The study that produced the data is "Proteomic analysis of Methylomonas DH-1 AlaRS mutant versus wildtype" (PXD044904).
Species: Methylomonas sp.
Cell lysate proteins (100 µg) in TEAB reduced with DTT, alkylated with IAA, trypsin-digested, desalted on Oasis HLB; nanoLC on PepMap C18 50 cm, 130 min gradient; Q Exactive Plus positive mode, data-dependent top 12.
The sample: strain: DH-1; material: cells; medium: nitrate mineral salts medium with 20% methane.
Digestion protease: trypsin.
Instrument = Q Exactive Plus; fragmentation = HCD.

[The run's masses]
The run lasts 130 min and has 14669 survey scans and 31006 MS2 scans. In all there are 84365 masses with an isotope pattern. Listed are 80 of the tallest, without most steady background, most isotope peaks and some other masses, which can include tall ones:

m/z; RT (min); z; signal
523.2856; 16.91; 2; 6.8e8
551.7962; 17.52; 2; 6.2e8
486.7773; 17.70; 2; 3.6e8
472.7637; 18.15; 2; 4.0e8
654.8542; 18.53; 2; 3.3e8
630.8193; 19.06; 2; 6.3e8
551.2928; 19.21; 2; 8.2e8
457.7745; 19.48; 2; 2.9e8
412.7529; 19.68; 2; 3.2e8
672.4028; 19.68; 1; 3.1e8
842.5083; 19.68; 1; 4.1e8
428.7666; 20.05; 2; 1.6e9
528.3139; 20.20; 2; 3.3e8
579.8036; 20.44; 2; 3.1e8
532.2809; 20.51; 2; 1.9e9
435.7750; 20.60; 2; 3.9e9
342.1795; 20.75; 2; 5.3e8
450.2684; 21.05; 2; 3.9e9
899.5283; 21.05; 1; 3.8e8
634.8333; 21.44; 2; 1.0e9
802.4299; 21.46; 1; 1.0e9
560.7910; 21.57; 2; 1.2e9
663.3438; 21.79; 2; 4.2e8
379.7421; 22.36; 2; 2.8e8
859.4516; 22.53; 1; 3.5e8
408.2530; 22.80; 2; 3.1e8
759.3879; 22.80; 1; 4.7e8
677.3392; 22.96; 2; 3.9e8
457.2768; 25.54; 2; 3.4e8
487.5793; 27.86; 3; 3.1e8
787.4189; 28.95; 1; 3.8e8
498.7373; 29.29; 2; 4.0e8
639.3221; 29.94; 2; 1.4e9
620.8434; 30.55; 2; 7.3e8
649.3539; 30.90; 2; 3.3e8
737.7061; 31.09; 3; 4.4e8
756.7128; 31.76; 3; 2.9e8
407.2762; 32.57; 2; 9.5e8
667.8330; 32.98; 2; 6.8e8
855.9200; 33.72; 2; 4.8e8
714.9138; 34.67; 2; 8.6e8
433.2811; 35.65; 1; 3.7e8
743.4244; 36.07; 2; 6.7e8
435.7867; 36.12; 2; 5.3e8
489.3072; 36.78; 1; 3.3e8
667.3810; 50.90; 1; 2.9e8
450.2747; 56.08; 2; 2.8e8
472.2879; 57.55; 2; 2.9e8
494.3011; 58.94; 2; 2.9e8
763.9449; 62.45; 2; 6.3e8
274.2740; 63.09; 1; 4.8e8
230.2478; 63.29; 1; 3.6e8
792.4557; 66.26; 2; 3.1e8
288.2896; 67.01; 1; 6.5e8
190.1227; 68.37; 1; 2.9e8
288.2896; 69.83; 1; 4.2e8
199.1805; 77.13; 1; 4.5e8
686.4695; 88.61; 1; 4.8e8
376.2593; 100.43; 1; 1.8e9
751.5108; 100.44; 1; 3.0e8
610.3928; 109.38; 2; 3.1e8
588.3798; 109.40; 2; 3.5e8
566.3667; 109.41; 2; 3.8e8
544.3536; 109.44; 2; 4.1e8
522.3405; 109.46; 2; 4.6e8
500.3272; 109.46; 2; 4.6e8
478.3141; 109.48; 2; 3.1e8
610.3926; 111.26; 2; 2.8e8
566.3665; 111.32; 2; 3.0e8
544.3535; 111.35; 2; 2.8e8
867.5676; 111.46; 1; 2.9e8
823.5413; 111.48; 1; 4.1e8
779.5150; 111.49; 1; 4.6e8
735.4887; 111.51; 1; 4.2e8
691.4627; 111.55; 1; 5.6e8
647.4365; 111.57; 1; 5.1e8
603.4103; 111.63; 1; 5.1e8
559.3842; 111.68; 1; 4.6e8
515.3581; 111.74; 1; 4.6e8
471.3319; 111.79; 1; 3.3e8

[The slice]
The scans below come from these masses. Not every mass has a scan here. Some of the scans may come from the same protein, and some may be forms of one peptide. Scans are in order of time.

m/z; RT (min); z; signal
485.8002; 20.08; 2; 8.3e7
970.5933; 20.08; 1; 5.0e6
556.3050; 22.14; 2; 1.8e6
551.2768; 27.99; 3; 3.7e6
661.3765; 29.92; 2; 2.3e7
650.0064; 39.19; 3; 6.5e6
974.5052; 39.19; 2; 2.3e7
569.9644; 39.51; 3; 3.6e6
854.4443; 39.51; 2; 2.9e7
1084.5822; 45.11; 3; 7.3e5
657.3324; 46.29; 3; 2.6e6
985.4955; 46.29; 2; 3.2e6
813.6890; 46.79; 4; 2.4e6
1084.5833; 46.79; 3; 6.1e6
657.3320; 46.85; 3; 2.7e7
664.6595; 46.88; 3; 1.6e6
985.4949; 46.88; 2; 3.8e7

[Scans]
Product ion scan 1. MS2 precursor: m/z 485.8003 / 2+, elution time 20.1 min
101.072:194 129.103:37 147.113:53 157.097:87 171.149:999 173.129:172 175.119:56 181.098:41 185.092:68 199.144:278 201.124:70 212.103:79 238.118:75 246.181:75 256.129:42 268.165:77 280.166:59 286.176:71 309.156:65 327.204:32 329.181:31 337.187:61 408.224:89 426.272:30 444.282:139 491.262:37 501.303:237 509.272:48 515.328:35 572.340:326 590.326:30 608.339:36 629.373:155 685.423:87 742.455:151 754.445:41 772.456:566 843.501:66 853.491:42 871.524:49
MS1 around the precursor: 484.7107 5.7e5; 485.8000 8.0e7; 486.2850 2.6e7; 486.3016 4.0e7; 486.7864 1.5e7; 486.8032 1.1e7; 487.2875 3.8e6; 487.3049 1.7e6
Labelled peaks: 129.103 = y(1)-H2O, 147.113 = y(1), 171.149 = a(2), 173.129 = internal SL-CO, 199.144 = b(2), 201.124 = internal SL, 238.118 = internal GPT-H2O, 246.181 = y(2), 256.129 = internal GPT, 268.165 = b(3)-H2O, 286.176 = b(3), 329.181 = internal SLAG, 426.272 = y(4)-H2O, 444.282 = y(4), 501.303 = y(5), 572.340 = y(6), 685.423 = y(7), 754.445 = y(8)-H2O, 772.456 = y(8), 871.524 = y(9)
Putative IDs:
1. VVSLAGPTVK [0.99]

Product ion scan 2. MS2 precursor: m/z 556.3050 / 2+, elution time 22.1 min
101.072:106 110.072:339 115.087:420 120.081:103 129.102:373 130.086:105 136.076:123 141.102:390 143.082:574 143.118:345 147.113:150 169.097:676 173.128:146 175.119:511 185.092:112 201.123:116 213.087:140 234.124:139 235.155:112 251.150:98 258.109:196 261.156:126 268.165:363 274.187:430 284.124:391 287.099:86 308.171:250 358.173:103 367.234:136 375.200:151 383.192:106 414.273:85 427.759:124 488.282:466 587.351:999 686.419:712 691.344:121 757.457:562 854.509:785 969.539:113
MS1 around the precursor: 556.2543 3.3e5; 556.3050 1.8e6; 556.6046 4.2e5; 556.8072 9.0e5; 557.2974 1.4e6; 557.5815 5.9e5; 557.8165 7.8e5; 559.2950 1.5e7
Labelled peaks: 115.087 = a(2), 141.102 = internal PA-CO, 143.082 = b(2), 169.097 = internal PA, 175.119 = y(1), 185.092 = internal DP-CO, 213.087 = internal DP, 258.109 = b(3), 268.165 = internal PAV, 284.124 = internal ADP, 358.173 = y(3)-NH3, 367.234 = internal PAVV, 375.200 = y(3), 383.192 = internal DPAV, 427.759 = y(8) 2+, 488.282 = y(4), 587.351 = y(5), 686.419 = y(6), 757.457 = y(7), 854.509 = y(8), 969.539 = y(9)
Putative IDs:
1. AADPAVVIAER [0.90]

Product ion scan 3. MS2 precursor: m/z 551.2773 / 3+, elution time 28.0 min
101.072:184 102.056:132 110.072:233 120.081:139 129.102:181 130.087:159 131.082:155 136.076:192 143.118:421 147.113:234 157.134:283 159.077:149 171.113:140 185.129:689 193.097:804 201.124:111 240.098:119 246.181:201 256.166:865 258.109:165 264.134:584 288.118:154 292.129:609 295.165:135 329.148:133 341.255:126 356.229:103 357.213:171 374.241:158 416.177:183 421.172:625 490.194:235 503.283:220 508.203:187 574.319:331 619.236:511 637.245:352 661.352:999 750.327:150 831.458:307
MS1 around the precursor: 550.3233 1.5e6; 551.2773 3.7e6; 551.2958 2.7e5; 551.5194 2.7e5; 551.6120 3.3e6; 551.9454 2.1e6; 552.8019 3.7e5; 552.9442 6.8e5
Labelled peaks: 101.072 = Imm-Q, 102.056 = Imm-E, 129.102 = y(1)-H2O, 130.087 = y(1)-NH3, 131.082 = internal SA-CO, 136.076 = Imm-Y, 143.118 = internal GL-CO, 147.113 = y(1), 157.134 = internal LA-CO, 159.077 = internal SA, 171.113 = internal GL, 185.129 = internal LA, 193.097 = a(1), 201.124 = internal LS, 240.098 = internal EQ-H2O, 246.181 = y(2), 258.109 = internal EQ, 264.134 = a(2), 288.118 = internal AES, 292.129 = b(2), 329.148 = internal AEQ, 356.229 = y(3)-H2O, 357.213 = y(3)-NH3, 374.241 = y(3), 416.177 = internal SAEQ, 421.172 = b(3), 490.194 = b(4)-H2O, 503.283 = y(4), 508.203 = b(4), 574.319 = y(5), 619.236 = b(5)-H2O, 637.245 = b(5), 661.352 = y(6), 750.327 = b(6), 831.458 = y(8)
Putative IDs:
1. [+57.0215]-YAESELAGLSAEQVK [0.75]

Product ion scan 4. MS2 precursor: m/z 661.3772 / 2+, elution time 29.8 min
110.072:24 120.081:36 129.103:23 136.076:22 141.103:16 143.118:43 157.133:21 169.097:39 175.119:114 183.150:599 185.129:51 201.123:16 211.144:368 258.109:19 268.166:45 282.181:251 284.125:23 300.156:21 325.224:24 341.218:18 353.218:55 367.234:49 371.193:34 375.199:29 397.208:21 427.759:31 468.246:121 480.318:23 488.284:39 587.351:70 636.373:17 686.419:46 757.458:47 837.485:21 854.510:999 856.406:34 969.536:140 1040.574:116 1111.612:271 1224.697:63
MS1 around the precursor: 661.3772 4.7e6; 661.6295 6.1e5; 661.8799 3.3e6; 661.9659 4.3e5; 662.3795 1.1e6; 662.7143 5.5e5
Against scan 2, the neutral mass is about 210.14 Da heavier. Recurring here: that scan's y(3), y(4), y(5), y(6), y(7), y(8), y(8) 2+ and y(9). Moved by the same mass: that scan's b(2) to 353.218 (b(4) here), b(3) to 468.246 (b(5) here).
Labelled peaks: 141.103 = internal PA-CO, 157.133 = internal LA-CO, 169.097 = internal PA, 175.119 = y(1), 183.150 = a(2), 185.129 = internal LA, 211.144 = b(2), 258.109 = internal AAD, 268.166 = internal PAV, 282.181 = b(3), 284.125 = internal ADP, 325.224 = a(4), 353.218 = b(4), 367.234 = internal PAVV, 371.193 = internal LAAD, 375.199 = y(3), 427.759 = y(8) 2+, 468.246 = b(5), 480.318 = internal PAVVI, 488.284 = y(4), 587.351 = y(5), 686.419 = y(6), 757.458 = y(7), 837.485 = y(8)-NH3, 854.510 = y(8), 969.536 = y(9), 1040.574 = y(10), 1111.612 = y(11), 1224.697 = y(12)
Putative IDs:
1. PLAADPAVVIAER [0.99]

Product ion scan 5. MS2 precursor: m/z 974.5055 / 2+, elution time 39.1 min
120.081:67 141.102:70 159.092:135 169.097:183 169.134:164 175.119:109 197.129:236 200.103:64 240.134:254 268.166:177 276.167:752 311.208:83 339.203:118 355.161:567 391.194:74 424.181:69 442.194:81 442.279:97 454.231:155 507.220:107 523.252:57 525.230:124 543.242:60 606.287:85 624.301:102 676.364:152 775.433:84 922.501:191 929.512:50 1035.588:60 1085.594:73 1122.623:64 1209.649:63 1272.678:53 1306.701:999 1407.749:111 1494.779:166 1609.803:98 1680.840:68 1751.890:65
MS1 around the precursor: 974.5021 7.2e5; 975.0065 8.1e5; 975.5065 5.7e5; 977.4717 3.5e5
Labelled peaks: 120.081 = Imm-F, 141.102 = internal PA-CO, 169.097 = internal PA, 169.134 = a(2), 175.119 = y(1), 197.129 = b(2), 240.134 = internal PAA, 268.166 = b(3), 276.167 = y(2), 311.208 = a(4), 339.203 = b(4), 355.161 = internal PAAD, 391.194 = y(3), 442.194 = internal PAADS, 454.231 = b(5), 523.252 = b(6)-H2O, 543.242 = internal PAADST, 624.301 = b(7)-H2O, 676.364 = y(6), 775.433 = y(7), 922.501 = y(8), 1035.588 = y(9), 1122.623 = y(10), 1209.649 = y(11), 1306.701 = y(12), 1407.749 = y(13), 1494.779 = y(14), 1609.803 = y(15), 1680.840 = y(16), 1751.890 = y(17)
Putative IDs:
1. VPAADSTPSSIFVTAIDTR [0.99]

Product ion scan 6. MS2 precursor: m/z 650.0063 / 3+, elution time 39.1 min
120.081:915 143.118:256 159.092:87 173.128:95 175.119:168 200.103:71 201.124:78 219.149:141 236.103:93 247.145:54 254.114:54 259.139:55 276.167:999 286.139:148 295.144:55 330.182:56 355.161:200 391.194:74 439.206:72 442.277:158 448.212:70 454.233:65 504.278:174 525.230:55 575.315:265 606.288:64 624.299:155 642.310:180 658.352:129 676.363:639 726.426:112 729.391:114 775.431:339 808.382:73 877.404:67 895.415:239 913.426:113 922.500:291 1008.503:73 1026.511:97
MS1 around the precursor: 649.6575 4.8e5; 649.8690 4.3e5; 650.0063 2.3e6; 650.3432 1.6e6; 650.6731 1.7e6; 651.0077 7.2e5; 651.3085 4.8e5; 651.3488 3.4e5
The same neutral mass as scan 5, at another charge and at about the same time. The peaks in common include scan 5's b(5), y(1), y(2), y(3), y(6), y(7) and y(8).
Labelled peaks: 120.081 = Imm-F, 173.128 = internal SI-CO, 175.119 = y(1), 201.124 = internal SI, 219.149 = internal FV-CO, 247.145 = internal FV, 259.139 = y(2)-NH3, 276.167 = y(2), 286.139 = internal STP, 355.161 = internal PAAD, 391.194 = y(3), 454.233 = b(5), 504.278 = y(4), 575.315 = y(5), 624.299 = b(7)-H2O, 642.310 = b(7), 658.352 = y(6)-H2O, 676.363 = y(6), 775.431 = y(7), 808.382 = b(9)-H2O, 895.415 = b(10)-H2O, 913.426 = b(10), 922.500 = y(8), 1008.503 = b(11)-H2O, 1026.511 = b(11)
Putative IDs:
1. VPAADSTPSSIFVTAIDTR [0.99]

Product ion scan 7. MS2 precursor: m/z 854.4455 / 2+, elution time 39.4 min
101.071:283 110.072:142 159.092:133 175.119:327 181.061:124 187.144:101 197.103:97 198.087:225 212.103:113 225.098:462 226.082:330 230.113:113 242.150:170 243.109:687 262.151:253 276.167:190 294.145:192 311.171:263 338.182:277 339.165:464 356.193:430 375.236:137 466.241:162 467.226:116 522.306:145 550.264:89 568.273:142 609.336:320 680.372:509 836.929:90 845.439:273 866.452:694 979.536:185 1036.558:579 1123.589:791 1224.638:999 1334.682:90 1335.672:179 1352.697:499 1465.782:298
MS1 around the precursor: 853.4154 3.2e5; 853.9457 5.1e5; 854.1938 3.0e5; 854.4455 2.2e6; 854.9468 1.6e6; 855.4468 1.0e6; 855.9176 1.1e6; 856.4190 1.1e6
Labelled peaks: 101.071 = a(1), 159.092 = Imm-W, 175.119 = y(1), 212.103 = internal QT-H2O, 225.098 = b(2)-H2O, 226.082 = b(2)-NH3, 230.113 = internal QT, 242.150 = internal LQ, 243.109 = b(2), 276.167 = y(2), 338.182 = b(3)-H2O, 339.165 = b(3)-NH3, 356.193 = b(3), 375.236 = y(3), 466.241 = b(4)-H2O, 467.226 = b(4)-NH3, 522.306 = y(4), 568.273 = b(5)-NH3, 609.336 = y(5), 680.372 = y(6), 845.439 = prec-H2O 2+, 866.452 = y(7), 979.536 = y(8), 1036.558 = y(9), 1123.589 = y(10), 1224.638 = y(11), 1334.682 = y(12)-H2O, 1335.672 = y(12)-NH3, 1352.697 = y(12), 1465.782 = y(13)
Putative IDs:
1. QNLQTSGLWASFVTR [0.99]

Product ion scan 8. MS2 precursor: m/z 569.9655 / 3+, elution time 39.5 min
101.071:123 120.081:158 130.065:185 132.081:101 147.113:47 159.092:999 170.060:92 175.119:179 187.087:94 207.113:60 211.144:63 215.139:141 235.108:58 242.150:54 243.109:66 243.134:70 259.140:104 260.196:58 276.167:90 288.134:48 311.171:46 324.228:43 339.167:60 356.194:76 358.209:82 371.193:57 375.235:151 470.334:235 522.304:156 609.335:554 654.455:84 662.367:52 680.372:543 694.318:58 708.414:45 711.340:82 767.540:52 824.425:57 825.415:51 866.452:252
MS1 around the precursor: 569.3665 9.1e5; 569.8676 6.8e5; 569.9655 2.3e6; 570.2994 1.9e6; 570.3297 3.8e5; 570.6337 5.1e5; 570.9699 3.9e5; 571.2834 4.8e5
The same neutral mass as scan 7, at another charge and at about the same time. Shared peaks include that scan's b(3), y(1), y(2), y(3), y(4), y(5), y(6) and y(7).
Labelled peaks: 101.071 = a(1), 120.081 = Imm-F, 159.092 = Imm-W, 175.119 = y(1), 207.113 = internal SF-CO, 235.108 = internal SF, 242.150 = internal LQ, 243.109 = b(2), 259.140 = y(2)-NH3, 276.167 = y(2), 339.167 = b(3)-NH3, 356.194 = b(3), 358.209 = y(3)-NH3, 375.235 = y(3), 522.304 = y(4), 609.335 = y(5), 662.367 = y(6)-H2O, 680.372 = y(6), 711.340 = b(7)-H2O, 824.425 = b(8)-H2O, 825.415 = b(8)-NH3, 866.452 = y(7)
Putative IDs:
1. QNLQTSGLWASFVTR [0.99]

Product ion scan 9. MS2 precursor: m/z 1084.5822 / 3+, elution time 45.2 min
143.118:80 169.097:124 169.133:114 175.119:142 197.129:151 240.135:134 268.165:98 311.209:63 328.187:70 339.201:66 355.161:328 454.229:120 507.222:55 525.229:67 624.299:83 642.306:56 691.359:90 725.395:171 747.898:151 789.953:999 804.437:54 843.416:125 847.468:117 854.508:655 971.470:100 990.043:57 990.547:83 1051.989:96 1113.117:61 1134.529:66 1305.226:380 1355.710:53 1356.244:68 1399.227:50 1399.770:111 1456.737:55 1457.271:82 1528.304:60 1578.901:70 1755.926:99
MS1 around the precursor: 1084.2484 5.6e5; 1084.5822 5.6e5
Labelled peaks: 169.097 = internal PA, 169.133 = a(2), 175.119 = y(1), 197.129 = b(2), 240.135 = internal PAA, 268.165 = b(3), 311.209 = a(4), 339.201 = b(4), 355.161 = internal PAAD, 454.229 = b(5), 624.299 = b(7)-H2O, 642.306 = b(7), 789.953 = y(15) 2+, 847.468 = y(16) 2+, 854.508 = y(8), 990.043 = y(19) 2+, 990.547 = y(19) 2+ M+1, 1113.117 = y(21) 2+, 1305.226 = y(25) 2+, 1578.901 = y(15)
Putative IDs:
1. VPAADSTPSSIFVTAIDTRPLAADPAVVIAER via the M+1 peak [0.90]

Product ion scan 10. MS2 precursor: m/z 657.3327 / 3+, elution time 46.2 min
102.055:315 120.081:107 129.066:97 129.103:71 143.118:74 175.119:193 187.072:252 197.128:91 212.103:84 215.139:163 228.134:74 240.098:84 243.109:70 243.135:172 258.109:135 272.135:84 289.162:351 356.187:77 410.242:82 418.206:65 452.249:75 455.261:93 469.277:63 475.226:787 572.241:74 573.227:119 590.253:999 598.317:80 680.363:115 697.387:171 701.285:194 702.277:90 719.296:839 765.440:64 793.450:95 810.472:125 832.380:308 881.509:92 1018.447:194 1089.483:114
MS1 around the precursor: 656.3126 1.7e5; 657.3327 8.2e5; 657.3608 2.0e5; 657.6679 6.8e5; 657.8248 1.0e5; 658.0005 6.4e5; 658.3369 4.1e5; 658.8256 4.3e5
Labelled peaks: 102.055 = Imm-E, 129.066 = internal GA, 129.103 = a(2), 175.119 = y(1), 187.072 = internal GE, 215.139 = internal LE-CO, 228.134 = b(3), 240.098 = internal AGE-H2O, 243.109 = internal GAN, 243.135 = internal LE, 258.109 = internal AGE, 272.135 = y(2)-NH3, 289.162 = y(2), 418.206 = y(3), 455.261 = b(5), 475.226 = y(4), 572.241 = y(5)-H2O, 573.227 = y(5)-NH3, 590.253 = y(5), 680.363 = b(7)-NH3, 697.387 = b(7), 701.285 = y(6)-H2O, 719.296 = y(6), 793.450 = b(8)-NH3, 810.472 = b(8), 832.380 = y(7), 881.509 = b(9), 1018.447 = y(9), 1089.483 = y(10)
Putative IDs:
1. VGANLLELAAGELEDGENR [0.99]

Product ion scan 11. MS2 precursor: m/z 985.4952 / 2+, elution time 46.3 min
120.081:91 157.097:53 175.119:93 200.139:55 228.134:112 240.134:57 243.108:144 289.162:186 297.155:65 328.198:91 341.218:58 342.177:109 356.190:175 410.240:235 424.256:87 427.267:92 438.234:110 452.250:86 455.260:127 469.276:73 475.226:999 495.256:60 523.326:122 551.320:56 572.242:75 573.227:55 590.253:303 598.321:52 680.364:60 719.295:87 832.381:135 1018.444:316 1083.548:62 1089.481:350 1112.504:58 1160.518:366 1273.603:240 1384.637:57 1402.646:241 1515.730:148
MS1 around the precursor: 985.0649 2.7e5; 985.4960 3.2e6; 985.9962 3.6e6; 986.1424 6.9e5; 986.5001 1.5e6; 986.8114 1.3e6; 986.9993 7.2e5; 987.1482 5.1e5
The same neutral mass as scan 10, at another charge and at about the same time. The peaks in common include scan 10's y(1), y(2), y(4), y(5), y(6), y(7), y(9) and y(10).
Labelled peaks: 157.097 = b(2), 175.119 = y(1), 200.139 = a(3), 228.134 = b(3), 243.108 = internal GAN, 289.162 = y(2), 341.218 = internal NLL, 342.177 = b(4), 427.267 = a(5), 438.234 = b(5)-NH3, 455.260 = b(5), 475.226 = y(4), 551.320 = b(6)-NH3, 572.242 = y(5)-H2O, 573.227 = y(5)-NH3, 590.253 = y(5), 680.364 = b(7)-NH3, 719.295 = y(6), 832.381 = y(7), 1018.444 = y(9), 1089.481 = y(10), 1160.518 = y(11), 1273.603 = y(12), 1384.637 = y(13)-H2O, 1402.646 = y(13), 1515.730 = y(14)
Putative IDs:
1. VGANLLELAAGELEDGENR [0.99]

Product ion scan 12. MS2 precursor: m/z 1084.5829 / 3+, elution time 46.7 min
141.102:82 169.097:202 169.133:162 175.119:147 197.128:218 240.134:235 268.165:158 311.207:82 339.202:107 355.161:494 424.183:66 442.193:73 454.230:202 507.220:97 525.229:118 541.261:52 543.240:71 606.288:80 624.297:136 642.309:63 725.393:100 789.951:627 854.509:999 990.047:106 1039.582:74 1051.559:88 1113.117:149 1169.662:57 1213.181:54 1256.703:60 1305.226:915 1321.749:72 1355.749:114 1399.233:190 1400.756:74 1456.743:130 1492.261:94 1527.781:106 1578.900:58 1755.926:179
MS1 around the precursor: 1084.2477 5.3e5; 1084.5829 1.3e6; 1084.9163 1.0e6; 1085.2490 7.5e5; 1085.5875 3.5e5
Labelled peaks: 141.102 = internal PA-CO, 169.097 = internal PA, 169.133 = a(2), 175.119 = y(1), 197.128 = b(2), 240.134 = internal PAA, 268.165 = b(3), 311.207 = a(4), 339.202 = b(4), 355.161 = internal PAAD, 442.193 = internal PAADS, 454.230 = b(5), 541.261 = b(6), 543.240 = internal PAADST, 624.297 = b(7)-H2O, 642.309 = b(7), 789.951 = y(15) 2+, 854.509 = y(8), 990.047 = y(19) 2+, 1039.582 = y(20) 2+, 1113.117 = y(21) 2+, 1169.662 = y(22) 2+, 1213.181 = y(23) 2+, 1256.703 = y(24) 2+, 1305.226 = y(25) 2+, 1321.749 = y(13), 1355.749 = y(26) 2+, 1578.900 = y(15)
Putative IDs:
1. VPAADSTPSSIFVTAIDTRPLAADPAVVIAER via the M+1 peak [0.98]

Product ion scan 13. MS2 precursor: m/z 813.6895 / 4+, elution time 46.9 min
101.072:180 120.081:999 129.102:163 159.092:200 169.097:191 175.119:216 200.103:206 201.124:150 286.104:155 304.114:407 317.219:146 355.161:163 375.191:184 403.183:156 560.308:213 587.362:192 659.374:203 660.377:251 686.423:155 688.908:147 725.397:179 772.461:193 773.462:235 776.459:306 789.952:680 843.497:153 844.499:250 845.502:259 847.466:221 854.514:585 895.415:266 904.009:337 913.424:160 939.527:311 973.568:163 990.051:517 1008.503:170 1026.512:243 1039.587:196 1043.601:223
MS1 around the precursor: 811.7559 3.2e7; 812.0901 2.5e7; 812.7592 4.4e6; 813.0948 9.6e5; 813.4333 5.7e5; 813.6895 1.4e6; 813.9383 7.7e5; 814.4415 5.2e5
Labelled peaks: 120.081 = Imm-F, 169.097 = internal PA, 175.119 = y(1), 201.124 = internal SI, 286.104 = internal DST-H2O, 304.114 = internal DST, 355.161 = internal PAAD, 686.423 = y(6), 789.952 = y(15) 2+, 847.466 = y(16) 2+, 854.514 = y(8), 895.415 = b(10)-H2O, 904.009 = y(17) 2+, 913.424 = b(10), 939.527 = y(18) 2+, 990.051 = y(19) 2+, 1008.503 = b(11)-H2O, 1026.512 = b(11), 1039.587 = y(20) 2+
Putative IDs:
1. VPAADSTPSSIFVTAIDTRPLAADPAVVIAER via the M+1 peak [0.90]

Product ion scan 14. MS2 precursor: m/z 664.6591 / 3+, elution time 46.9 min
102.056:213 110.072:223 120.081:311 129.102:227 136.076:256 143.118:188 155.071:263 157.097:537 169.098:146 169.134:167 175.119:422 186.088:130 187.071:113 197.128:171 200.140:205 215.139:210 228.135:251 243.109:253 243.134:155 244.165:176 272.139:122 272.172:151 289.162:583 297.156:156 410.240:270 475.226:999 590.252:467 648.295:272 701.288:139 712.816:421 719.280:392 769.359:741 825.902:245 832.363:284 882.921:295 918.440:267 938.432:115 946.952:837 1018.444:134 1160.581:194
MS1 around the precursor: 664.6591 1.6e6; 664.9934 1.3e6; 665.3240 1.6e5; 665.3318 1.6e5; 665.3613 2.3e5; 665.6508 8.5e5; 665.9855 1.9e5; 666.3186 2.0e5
Against scan 10, this peptide measures about 21.98 Da heavier. Shared peaks include that scan's b(3), y(1), y(2), y(4), y(5) and y(9).
Labelled peaks: 102.056 = Imm-E, 129.102 = a(2), 157.097 = b(2), 175.119 = y(1), 186.088 = internal AN, 187.071 = internal GE, 200.140 = a(3), 215.139 = internal EL-CO, 228.135 = b(3), 243.109 = internal GAN, 243.134 = internal EL, 272.139 = y(2)-NH3, 289.162 = y(2), 475.226 = y(4), 590.252 = y(5), 701.288 = y(6)-H2O, 712.816 = y(13) 2+, 769.359 = y(14) 2+, 825.902 = y(15) 2+, 882.921 = y(16) 2+, 918.440 = y(17) 2+, 938.432 = y(18)-NH3 2+, 946.952 = y(18) 2+, 1018.444 = y(9)
Putative IDs:
1. VGANLLELAAGELEDGENR, carrying a sodium ion in place of a proton (+21.982 Da) at an undetermined site [0.90]

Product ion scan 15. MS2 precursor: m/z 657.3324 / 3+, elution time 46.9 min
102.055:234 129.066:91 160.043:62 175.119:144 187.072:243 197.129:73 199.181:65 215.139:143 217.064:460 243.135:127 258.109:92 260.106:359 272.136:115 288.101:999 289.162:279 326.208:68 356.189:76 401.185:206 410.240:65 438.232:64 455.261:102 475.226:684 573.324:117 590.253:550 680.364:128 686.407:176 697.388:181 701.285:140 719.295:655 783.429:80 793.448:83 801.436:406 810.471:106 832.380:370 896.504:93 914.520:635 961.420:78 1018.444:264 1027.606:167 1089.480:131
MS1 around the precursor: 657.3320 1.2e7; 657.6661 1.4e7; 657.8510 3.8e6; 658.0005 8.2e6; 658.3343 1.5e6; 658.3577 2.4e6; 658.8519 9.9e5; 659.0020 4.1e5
Same neutral mass as scan 11, at another charge. Shared peaks include scan 11's y(1), y(2), y(4), y(5), y(6), y(7), y(9) and y(10).
Labelled peaks: 102.055 = Imm-E, 129.066 = internal GA, 175.119 = y(1), 187.072 = internal GE, 215.139 = internal LE-CO, 243.135 = internal LE, 258.109 = internal AGE, 272.136 = y(2)-NH3, 289.162 = y(2), 438.232 = b(5)-NH3, 455.261 = b(5), 475.226 = y(4), 590.253 = y(5), 680.364 = b(7)-NH3, 697.388 = b(7), 701.285 = y(6)-H2O, 719.295 = y(6), 793.448 = b(8)-NH3, 810.471 = b(8), 832.380 = y(7), 961.420 = y(8), 1018.444 = y(9), 1089.480 = y(10)
Putative IDs:
1. VGANLLELAAGELEDGENR [0.99]

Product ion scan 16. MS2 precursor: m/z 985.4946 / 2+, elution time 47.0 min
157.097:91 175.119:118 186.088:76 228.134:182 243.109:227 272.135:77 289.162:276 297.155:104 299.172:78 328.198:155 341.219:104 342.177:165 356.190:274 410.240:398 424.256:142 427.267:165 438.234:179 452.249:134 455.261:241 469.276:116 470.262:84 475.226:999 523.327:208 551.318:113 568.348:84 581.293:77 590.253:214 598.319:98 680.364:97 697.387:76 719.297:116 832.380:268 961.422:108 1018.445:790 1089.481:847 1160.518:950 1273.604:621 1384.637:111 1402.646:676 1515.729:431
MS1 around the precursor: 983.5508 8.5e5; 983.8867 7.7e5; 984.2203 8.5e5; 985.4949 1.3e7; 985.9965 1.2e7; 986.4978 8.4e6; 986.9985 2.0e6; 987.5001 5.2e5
The same neutral mass as scan 15, at another charge and at about the same time. Shared peaks include scan 15's y(2), y(4), y(5), y(6), y(7), y(8), y(9) and y(10).
Labelled peaks: 157.097 = b(2), 175.119 = y(1), 186.088 = internal AN, 228.134 = b(3), 243.109 = internal GAN, 272.135 = y(2)-NH3, 289.162 = y(2), 299.172 = internal ANL, 341.219 = internal NLL, 342.177 = b(4), 356.190 = internal GANL, 427.267 = a(5), 438.234 = b(5)-NH3, 455.261 = b(5), 470.262 = internal NLLE, 475.226 = y(4), 551.318 = b(6)-NH3, 568.348 = b(6), 590.253 = y(5), 680.364 = b(7)-NH3, 697.387 = b(7), 719.297 = y(6), 832.380 = y(7), 961.422 = y(8), 1018.445 = y(9), 1089.481 = y(10), 1160.518 = y(11), 1273.604 = y(12), 1384.637 = y(13)-H2O, 1402.646 = y(13), 1515.729 = y(14)
Putative IDs:
1. VGANLLELAAGELEDGENR [0.99]

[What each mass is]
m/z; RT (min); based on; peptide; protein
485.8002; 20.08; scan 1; VVSLAGPTVK; nqrA
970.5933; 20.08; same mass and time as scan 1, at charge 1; VVSLAGPTVK; nqrA
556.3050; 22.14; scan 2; AADPAVVIAER; nqrA
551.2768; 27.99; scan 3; [+57.0215]-YAESELAGLSAEQVK (uncertain); nqrA, if the peptide is right
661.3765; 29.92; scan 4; PLAADPAVVIAER; nqrA
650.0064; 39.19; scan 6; VPAADSTPSSIFVTAIDTR; nqrA
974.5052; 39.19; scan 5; VPAADSTPSSIFVTAIDTR; nqrA
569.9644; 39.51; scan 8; QNLQTSGLWASFVTR; nqrA
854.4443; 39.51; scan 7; QNLQTSGLWASFVTR; nqrA
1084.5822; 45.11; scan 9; VPAADSTPSSIFVTAIDTRPLAADPAVVIAER via the M+1 peak; nqrA
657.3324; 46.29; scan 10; VGANLLELAAGELEDGENR; nqrA
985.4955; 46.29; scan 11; VGANLLELAAGELEDGENR; nqrA
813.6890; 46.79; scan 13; VPAADSTPSSIFVTAIDTRPLAADPAVVIAER via the M+1 peak; nqrA
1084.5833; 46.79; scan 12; VPAADSTPSSIFVTAIDTRPLAADPAVVIAER via the M+1 peak; nqrA
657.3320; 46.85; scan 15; VGANLLELAAGELEDGENR; nqrA
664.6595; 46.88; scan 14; VGANLLELAAGELEDGENR with a sodium ion in place of a proton (+21.982 Da); the site is not settled; nqrA
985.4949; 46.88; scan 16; VGANLLELAAGELEDGENR; nqrA

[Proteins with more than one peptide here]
- Scans 1, 2, 4, 5, 6, 7, 8, 9, 10, 11, 12, 13, 14, 15 and 16: 7 peptides of Na(+)-translocating NADH-quinone reductase subunit A (nqrA, A0A177NBG3, Methylomonas koyamae). These scans cover residues 121-135, 140-171, 260-269 and 278-296 of its 447 residues. Scan 3 may belong here too.